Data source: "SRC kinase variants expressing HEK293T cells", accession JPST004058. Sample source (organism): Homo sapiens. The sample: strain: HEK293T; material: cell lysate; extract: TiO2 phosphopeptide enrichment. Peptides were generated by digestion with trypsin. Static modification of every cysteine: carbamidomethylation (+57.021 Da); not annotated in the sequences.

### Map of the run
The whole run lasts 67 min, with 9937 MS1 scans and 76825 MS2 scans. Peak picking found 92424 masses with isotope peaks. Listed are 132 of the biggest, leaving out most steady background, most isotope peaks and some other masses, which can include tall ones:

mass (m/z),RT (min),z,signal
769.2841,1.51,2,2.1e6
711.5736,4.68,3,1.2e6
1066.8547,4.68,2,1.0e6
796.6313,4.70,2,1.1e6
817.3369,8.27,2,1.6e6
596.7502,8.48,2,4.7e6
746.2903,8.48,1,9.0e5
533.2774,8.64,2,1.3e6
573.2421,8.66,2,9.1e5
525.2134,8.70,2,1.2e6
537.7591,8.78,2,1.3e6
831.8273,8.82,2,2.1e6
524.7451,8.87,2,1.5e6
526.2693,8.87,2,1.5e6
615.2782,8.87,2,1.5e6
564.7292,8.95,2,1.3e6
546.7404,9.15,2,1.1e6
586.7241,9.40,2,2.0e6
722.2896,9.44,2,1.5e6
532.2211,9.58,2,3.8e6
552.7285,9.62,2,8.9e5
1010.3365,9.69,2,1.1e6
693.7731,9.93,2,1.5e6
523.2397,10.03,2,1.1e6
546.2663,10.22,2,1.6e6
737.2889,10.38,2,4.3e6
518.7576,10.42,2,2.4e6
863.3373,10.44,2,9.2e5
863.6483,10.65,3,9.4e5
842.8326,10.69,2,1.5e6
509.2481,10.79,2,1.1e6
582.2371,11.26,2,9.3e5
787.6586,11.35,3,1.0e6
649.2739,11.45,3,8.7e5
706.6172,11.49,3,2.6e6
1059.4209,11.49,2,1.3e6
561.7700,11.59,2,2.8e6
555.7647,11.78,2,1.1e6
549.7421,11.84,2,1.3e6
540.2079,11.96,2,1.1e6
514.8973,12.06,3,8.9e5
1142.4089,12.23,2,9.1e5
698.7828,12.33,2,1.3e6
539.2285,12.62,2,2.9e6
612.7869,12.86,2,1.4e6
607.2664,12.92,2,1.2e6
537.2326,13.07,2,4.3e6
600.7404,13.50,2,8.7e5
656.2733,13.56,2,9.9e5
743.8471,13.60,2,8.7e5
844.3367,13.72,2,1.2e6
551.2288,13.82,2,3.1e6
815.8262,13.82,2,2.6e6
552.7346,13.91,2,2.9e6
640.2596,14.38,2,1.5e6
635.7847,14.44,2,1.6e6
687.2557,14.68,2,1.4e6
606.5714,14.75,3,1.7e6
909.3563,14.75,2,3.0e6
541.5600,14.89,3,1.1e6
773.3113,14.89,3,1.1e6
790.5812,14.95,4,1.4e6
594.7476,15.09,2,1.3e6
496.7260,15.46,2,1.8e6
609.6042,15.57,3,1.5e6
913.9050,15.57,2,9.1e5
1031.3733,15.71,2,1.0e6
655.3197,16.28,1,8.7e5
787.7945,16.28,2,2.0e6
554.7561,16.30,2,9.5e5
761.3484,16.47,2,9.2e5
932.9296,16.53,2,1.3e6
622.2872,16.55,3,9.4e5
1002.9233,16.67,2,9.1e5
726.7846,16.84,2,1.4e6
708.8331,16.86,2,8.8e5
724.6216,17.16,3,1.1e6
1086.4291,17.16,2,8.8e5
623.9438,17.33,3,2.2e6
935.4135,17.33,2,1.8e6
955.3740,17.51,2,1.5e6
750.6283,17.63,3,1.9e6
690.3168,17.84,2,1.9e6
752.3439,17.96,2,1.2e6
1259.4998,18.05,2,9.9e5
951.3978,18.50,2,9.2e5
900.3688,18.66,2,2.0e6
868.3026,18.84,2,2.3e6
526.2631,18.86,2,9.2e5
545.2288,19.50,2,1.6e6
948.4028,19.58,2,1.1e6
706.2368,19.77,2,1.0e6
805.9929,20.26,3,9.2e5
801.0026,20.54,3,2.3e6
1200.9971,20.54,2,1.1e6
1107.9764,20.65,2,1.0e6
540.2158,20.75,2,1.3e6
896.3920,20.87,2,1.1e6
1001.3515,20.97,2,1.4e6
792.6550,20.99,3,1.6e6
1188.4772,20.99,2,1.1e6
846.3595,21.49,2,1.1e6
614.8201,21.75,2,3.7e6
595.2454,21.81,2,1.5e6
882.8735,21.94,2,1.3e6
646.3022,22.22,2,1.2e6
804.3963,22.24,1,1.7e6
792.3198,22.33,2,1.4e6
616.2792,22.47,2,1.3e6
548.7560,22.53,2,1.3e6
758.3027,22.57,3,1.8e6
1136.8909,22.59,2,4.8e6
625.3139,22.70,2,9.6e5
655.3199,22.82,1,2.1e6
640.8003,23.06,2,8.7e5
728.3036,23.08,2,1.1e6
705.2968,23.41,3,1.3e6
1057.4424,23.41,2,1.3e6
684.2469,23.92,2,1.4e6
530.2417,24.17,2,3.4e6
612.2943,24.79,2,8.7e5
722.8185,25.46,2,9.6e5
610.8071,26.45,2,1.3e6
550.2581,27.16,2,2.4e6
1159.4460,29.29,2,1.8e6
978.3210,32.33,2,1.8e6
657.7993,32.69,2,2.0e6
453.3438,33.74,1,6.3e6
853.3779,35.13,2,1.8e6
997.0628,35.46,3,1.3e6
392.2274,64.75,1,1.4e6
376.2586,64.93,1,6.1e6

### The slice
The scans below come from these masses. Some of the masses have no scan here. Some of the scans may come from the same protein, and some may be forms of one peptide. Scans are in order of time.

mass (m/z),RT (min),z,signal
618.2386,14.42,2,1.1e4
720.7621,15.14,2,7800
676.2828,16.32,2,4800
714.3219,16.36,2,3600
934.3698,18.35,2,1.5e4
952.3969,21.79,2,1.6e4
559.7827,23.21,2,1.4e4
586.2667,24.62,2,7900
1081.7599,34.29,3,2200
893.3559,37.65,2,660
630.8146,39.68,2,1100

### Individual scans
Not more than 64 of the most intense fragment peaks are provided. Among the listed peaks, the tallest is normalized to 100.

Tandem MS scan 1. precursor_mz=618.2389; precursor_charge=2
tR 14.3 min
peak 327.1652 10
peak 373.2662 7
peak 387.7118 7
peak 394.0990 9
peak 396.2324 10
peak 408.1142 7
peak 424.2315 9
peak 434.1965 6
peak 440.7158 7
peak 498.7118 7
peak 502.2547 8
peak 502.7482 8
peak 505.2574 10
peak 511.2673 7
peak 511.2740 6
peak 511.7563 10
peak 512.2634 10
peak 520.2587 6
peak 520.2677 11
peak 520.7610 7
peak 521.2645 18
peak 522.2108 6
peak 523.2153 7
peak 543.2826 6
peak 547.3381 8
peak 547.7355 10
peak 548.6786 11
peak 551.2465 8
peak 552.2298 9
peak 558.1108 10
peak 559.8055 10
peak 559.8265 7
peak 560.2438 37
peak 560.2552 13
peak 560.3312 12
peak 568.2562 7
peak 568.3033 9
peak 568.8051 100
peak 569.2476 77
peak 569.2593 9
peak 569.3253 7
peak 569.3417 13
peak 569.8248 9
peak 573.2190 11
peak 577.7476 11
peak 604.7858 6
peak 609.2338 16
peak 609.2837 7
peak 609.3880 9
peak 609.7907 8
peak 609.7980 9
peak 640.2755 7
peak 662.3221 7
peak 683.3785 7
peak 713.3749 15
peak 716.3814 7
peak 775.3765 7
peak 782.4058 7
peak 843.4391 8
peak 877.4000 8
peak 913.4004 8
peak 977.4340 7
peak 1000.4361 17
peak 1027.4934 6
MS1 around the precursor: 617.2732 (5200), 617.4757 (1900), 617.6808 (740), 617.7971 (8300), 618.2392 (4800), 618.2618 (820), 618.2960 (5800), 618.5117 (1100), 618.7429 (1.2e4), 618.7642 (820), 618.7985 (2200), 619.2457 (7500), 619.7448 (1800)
Interpretation: unassigned

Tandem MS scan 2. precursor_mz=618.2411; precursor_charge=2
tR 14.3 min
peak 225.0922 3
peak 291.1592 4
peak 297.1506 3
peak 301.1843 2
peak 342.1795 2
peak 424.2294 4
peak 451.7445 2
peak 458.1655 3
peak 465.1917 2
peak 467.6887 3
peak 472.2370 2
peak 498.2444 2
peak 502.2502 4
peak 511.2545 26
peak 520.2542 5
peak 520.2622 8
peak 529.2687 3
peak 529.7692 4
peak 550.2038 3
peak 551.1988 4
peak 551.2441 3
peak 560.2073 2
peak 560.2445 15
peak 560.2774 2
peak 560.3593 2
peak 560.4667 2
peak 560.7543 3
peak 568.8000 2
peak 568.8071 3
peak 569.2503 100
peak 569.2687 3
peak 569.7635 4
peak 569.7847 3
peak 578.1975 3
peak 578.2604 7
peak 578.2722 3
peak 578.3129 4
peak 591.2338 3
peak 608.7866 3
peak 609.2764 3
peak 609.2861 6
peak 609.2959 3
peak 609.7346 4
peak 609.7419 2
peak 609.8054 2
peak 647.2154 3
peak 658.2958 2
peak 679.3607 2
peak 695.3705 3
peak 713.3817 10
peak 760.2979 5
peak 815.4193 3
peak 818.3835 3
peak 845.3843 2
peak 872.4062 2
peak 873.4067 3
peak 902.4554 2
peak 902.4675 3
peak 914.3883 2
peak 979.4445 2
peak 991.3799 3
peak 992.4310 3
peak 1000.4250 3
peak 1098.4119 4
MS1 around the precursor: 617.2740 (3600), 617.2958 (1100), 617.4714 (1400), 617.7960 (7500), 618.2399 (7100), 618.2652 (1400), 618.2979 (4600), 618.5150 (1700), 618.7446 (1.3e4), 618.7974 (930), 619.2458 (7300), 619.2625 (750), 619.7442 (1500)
Interpretation: HS[Phospho]SS[Phospho]VSLSSGK
Estimated confidence: less likely
Other candidates: HS[Phospho]S[Phospho]SVSLSSGK (less likely); HS[Phospho]SSVSLSS[Phospho]GK (less likely); HS[Phospho]SSVS[Phospho]LSSGK (less likely)
Marked peaks for the leading candidate: 578.3129 y6 | 1098.4119 y10 | 914.3883 y9-NH3 | 1000.4250 y10-H3PO4 | 647.2154 b6-H3PO4 | 760.2979 b7-H3PO4 | 467.6887 b9-H3PO4++ | 991.3799 b10-H3PO4 | 569.2503 parent-H3PO4++ | 609.7346 parent-NH3++

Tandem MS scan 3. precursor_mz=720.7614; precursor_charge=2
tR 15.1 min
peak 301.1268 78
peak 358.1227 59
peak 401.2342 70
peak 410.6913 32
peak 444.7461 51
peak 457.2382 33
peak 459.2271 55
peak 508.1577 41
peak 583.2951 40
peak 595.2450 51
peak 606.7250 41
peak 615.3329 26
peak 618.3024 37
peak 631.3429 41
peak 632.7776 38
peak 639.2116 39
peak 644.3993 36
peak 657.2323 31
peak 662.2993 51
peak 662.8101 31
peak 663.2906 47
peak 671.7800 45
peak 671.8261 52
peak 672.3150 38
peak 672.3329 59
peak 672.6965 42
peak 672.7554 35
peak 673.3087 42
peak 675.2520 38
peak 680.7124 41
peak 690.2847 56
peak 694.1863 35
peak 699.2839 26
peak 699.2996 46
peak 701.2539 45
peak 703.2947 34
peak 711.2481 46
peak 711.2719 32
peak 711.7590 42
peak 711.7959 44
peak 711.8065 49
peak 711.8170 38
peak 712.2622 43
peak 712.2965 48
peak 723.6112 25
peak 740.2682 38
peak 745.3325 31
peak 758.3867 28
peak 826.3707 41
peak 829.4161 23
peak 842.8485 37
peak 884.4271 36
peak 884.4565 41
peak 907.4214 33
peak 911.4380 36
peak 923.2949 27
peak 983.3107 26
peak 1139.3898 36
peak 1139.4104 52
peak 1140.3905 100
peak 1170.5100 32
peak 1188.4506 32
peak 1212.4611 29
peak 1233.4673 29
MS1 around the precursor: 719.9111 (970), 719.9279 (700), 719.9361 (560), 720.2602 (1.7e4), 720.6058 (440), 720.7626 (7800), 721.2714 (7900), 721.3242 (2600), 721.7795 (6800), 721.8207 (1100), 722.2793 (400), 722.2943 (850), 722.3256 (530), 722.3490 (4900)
Interpretation: no confident match

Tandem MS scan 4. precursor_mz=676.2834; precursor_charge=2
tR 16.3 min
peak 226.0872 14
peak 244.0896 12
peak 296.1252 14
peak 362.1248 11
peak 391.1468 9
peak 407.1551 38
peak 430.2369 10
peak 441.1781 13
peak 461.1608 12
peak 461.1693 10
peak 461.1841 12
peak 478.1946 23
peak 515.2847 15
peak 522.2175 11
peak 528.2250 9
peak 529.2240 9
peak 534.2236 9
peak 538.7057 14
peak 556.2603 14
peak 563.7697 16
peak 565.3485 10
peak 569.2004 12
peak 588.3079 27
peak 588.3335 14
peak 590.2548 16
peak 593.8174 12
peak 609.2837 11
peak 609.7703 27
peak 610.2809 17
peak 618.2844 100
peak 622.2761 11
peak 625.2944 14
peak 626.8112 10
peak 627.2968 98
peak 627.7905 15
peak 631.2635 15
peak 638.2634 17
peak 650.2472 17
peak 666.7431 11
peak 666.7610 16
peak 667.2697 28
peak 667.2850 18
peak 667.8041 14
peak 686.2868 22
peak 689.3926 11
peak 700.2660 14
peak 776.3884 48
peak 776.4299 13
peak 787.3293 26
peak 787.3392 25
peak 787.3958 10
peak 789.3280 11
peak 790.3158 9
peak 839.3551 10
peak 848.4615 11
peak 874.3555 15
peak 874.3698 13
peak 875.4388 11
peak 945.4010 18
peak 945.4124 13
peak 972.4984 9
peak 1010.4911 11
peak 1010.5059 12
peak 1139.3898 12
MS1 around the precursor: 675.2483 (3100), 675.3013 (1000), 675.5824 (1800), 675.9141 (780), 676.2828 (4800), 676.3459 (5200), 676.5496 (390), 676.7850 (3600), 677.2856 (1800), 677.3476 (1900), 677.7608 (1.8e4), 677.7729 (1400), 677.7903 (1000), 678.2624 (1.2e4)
Interpretation: QDYASTSAS[Phospho]VSR
Estimated confidence: about even
Other candidates: QDYASTSASVS[Phospho]R (about even)
Marked peaks for the leading candidate: 528.2250 y4 | 686.2868 y6 | 787.3392 y7 | 874.3698 y8 | 945.4010 y9 | 244.0896 b2 | 407.1551 b3 | 478.1946 b4 | 430.2369 y4-H3PO4 | 588.3079 y6-H3PO4 | 776.3884 y8-H3PO4 | 1010.4911 y10-H3PO4 | 461.1693 b4-NH3 | 627.2968 parent-H3PO4++ | 667.2697 parent-H2O++

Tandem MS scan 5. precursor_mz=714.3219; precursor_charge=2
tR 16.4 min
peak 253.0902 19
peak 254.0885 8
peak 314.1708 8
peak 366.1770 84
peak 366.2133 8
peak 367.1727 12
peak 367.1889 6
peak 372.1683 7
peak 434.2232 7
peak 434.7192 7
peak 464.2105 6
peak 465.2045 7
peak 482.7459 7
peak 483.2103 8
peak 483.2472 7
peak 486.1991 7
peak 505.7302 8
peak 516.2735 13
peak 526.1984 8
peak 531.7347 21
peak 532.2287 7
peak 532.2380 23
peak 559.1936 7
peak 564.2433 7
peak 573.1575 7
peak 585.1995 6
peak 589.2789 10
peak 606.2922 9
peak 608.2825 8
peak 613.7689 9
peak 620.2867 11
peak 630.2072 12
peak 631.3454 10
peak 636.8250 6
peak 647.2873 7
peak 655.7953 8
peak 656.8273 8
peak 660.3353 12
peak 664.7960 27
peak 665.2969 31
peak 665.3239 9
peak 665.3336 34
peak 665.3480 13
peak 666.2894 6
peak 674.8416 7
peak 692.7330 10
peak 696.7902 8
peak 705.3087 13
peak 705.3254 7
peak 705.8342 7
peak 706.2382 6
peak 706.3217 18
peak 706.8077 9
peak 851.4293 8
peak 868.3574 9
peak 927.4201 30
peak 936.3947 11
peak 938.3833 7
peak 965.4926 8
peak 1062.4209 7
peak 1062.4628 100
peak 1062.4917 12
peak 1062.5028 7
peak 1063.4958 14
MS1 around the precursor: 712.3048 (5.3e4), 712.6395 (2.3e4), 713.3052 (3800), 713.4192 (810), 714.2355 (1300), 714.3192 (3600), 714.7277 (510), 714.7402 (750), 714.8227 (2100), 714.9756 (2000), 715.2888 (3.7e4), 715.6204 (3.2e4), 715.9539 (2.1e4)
Interpretation: DHLPPPSSAS[Phospho]PSR
Estimated confidence: about even
Other candidates: DHLPPPSSASPS[Phospho]R (less likely); DHLPPPSS[Phospho]ASPSR (less likely); DHLPPPS[Phospho]SASPSR (less likely)
Marked peaks for the leading candidate: 526.1984 y4 | 868.3574 y8 | 483.2103 y9++ | 1062.4628 y10 | 531.7347 y10++ | 253.0902 b2 | 366.1770 b3 | 434.2232 y9-H3PO4++ | 482.7459 y10-H3PO4++ | 665.3336 parent-H3PO4++ | 705.3087 parent-H2O++ | 483.2472 y10-H3PO4++ 13C | 532.2380 y10++ 13C

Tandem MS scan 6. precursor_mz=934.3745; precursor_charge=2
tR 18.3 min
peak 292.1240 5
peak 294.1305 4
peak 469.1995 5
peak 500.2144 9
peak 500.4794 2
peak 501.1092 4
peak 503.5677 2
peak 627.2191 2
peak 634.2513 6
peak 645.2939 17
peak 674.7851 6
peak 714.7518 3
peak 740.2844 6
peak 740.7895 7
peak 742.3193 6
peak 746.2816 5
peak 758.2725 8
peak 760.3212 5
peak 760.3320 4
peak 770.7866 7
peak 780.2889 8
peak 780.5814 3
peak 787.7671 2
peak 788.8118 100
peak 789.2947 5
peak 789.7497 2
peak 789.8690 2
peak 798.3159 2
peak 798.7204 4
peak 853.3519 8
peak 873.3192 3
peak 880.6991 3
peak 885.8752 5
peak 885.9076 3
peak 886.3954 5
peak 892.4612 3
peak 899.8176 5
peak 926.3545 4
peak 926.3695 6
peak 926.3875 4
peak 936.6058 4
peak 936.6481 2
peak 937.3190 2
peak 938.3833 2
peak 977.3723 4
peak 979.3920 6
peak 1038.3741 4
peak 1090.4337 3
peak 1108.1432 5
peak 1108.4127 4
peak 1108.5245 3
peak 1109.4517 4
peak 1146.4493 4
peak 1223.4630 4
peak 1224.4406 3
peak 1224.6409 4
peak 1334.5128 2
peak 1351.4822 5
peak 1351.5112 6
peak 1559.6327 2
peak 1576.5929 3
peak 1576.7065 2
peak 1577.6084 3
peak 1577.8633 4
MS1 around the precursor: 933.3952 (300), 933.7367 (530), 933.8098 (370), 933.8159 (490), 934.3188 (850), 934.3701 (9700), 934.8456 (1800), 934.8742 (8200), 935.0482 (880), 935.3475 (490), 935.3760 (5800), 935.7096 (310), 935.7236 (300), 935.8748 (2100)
Interpretation: YQPQQDMSQEGY[Phospho]GTR
Estimated confidence: more likely than not
Other candidates: YQPQQDMSQEGYGT[Phospho]R (less likely)
Marked peaks for the leading candidate: 977.3723 y8 | 1108.4127 y9 | 1223.4630 y10 | 1351.5112 y11 | 740.2844 y12++ | 1576.5929 y13 | 788.8118 y13++ | 292.1240 b2 | 645.2939 b5 | 760.3212 b6 | 873.3192 y7-NH3 | 780.2889 y13-NH3++ | 500.2144 b4-NH3 | 742.3193 b6-H2O | 740.7895 y12++ 13C | 1577.6084 y13 13C

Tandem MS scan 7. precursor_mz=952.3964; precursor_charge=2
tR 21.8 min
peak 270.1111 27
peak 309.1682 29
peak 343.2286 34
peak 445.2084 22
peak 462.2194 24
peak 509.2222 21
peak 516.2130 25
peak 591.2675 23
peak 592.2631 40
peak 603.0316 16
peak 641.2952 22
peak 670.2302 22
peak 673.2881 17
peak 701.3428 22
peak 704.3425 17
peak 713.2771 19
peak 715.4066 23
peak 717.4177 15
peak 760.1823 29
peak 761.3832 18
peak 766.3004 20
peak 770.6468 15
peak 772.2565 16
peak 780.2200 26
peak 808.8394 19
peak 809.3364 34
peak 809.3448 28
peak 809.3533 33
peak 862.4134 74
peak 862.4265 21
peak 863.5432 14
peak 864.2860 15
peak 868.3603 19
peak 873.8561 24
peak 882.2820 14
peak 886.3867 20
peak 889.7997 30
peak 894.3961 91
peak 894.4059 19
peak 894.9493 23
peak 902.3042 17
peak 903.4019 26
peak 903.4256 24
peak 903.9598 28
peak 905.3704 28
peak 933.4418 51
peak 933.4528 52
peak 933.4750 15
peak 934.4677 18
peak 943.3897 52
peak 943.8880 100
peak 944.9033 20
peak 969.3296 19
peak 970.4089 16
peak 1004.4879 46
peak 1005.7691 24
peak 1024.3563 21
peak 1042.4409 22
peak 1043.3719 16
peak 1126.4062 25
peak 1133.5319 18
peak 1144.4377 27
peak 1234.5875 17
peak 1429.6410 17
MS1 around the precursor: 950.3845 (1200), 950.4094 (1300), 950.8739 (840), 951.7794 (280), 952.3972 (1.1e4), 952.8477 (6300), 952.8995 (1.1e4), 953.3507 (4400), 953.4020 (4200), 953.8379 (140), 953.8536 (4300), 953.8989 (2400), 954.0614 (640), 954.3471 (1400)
Interpretation: GTEAS[Phospho]SGTEAATGLEGEEK
Estimated confidence: more likely than not
Other candidates: GTEASS[Phospho]GTEAATGLEGEEK (less likely)
Marked peaks for the leading candidate: 462.2194 y4 | 591.2675 y5 | 704.3425 y6 | 862.4134 y8 | 933.4528 y9 | 1004.4879 y10 | 1133.5319 y11 | 1234.5875 y12 | 808.8394 y16++ | 270.1111 b3-H2O | 882.2820 b9-H2O | 1024.3563 b11-H2O | 903.4019 parent-H3PO4++ | 943.3897 parent-H2O++ | 943.8880 parent-NH3++ | 809.3364 y16++ 13C | 809.3448 y16++ 13C

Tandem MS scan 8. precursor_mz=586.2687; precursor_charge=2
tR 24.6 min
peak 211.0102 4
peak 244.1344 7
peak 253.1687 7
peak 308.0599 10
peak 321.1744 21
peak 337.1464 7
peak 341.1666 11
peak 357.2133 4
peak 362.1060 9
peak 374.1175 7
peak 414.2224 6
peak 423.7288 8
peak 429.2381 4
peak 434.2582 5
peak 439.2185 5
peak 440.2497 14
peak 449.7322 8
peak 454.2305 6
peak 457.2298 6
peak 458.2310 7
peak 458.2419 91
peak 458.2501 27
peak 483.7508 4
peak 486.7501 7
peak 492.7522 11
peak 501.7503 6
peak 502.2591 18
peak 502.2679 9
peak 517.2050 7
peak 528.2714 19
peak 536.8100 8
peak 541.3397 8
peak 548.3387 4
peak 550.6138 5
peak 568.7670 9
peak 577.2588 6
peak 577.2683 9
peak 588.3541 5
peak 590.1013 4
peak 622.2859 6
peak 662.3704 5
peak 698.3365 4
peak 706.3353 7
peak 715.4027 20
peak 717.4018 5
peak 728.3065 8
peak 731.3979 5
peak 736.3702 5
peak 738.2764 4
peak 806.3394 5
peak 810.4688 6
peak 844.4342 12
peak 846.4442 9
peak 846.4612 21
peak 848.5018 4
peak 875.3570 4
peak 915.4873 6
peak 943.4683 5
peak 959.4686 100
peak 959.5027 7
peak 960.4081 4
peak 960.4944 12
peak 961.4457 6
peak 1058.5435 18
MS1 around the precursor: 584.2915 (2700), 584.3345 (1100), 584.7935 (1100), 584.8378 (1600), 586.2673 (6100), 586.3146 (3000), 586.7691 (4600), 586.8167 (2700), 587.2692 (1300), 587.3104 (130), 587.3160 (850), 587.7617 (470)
Interpretation: ASS[Phospho]PSDIISSK
Estimated confidence: highly likely
Marked peaks: 321.1744 y3 | 434.2582 y4 | 662.3704 y6 | 846.4612 y8 | 423.7288 y8++ | 738.2764 b7 | 731.3979 y7-H2O | 915.4873 y9-H3PO4 | 458.2419 y9-H3PO4++ | 501.7503 y10-H3PO4++ | 308.0599 b3-H2O | 577.2588 parent-H2O++

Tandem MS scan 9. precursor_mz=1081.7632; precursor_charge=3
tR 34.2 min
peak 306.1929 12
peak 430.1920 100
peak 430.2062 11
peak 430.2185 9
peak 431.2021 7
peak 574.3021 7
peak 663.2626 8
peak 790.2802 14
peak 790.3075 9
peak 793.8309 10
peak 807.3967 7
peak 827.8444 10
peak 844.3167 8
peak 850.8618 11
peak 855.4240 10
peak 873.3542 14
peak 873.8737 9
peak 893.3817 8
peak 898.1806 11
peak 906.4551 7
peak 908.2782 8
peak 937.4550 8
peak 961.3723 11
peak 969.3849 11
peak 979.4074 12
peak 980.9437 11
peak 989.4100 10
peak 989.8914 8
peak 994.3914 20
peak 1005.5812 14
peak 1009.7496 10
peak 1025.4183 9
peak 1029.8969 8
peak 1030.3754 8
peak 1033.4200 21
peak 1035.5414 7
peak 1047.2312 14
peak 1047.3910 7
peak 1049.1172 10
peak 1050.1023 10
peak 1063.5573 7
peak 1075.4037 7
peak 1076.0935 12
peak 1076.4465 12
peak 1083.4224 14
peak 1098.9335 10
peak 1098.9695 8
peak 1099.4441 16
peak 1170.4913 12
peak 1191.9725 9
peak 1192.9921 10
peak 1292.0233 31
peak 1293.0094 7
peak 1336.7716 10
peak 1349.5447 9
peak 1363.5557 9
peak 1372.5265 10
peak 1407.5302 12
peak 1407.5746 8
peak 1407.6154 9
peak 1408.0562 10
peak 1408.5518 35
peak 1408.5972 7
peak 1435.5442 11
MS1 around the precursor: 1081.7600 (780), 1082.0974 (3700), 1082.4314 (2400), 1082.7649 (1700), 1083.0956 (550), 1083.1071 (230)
Interpretation: no confident match

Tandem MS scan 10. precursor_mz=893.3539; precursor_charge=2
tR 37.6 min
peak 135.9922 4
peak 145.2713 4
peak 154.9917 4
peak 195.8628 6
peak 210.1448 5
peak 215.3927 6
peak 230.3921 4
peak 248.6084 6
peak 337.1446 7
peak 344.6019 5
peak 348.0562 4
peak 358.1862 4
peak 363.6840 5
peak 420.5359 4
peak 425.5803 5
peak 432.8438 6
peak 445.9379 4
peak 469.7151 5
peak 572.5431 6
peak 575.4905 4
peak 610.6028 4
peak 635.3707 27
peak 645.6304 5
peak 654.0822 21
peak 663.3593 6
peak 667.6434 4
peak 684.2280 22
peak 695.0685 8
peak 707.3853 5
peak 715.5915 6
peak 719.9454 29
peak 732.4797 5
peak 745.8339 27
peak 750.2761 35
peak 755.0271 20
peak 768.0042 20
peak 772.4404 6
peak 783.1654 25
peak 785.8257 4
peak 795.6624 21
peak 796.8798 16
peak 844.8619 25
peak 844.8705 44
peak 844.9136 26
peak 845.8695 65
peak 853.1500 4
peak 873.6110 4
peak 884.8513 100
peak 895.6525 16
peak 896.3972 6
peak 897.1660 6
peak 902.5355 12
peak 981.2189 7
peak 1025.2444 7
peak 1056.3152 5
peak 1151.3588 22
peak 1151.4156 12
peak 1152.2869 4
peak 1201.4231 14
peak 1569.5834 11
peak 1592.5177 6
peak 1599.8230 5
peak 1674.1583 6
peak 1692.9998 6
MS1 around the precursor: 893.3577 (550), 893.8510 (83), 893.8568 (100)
Interpretation: RNSSEAS[Phospho]S[Phospho]GDFLDLK
Estimated confidence: less likely
Other candidates: RNSS[Phospho]EAS[Phospho]SGDFLDLK (less likely); RNSS[Phospho]EASS[Phospho]GDFLDLK (less likely)
Marked peaks for the leading candidate: 635.3707 y5 | 358.1862 b3 | 1151.3588 b10 | 884.8513 parent-NH3++

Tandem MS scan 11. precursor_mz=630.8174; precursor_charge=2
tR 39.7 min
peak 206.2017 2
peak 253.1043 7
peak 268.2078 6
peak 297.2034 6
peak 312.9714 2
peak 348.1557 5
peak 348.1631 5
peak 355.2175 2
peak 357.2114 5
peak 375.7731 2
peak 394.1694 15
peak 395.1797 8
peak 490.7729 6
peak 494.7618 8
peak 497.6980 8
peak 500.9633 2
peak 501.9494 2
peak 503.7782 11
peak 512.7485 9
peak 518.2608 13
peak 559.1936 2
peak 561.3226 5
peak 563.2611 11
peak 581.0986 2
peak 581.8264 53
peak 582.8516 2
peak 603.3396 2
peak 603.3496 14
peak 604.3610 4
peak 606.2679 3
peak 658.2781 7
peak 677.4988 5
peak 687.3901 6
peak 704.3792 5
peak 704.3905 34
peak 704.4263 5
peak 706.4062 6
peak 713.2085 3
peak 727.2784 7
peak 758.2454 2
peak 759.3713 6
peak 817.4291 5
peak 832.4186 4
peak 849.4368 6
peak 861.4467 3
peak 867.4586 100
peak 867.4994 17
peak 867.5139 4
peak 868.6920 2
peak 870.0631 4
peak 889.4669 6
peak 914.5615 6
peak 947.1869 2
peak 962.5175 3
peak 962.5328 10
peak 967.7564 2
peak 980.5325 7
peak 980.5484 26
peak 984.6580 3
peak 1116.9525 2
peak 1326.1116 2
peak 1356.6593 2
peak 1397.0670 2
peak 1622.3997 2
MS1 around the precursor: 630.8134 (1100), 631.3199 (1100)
Interpretation: S[Phospho]LIYTDTLVR
Estimated confidence: almost certain
Marked peaks: 603.3496 y5 | 704.3905 y6 | 867.4586 y7 | 980.5484 y8 | 490.7729 y8++ | 394.1694 b3 | 658.2781 b5 | 849.4368 y7-H2O | 962.5328 y8-H2O | 889.4669 b8-H3PO4 | 581.8264 parent-H3PO4++

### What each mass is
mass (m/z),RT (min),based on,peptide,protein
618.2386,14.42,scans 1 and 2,HS[Phospho]SS[Phospho]VSLSSGK (only a guess),"SLAIN1, if the peptide is right"
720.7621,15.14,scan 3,unknown,-
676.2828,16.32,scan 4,QDYASTSAS[Phospho]VSR (site uncertain),SLAIN1
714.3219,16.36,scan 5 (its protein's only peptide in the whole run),DHLPPPSSAS[Phospho]PSR (site uncertain),UVSSA (rests on one peptide)
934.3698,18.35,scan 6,YQPQQDMSQEGY[Phospho]GTR (site uncertain),ARID1B
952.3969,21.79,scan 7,GTEAS[Phospho]SGTEAATGLEGEEK (site uncertain),FTSJ3
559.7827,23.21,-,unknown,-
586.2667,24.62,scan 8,ASS[Phospho]PSDIISSK,ZNF608
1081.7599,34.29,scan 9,unknown,-
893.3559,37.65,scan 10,RNSSEAS[Phospho]S[Phospho]GDFLDLK (only a guess),"JPT1, if the peptide is right"
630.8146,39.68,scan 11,S[Phospho]LIYTDTLVR,NHSL1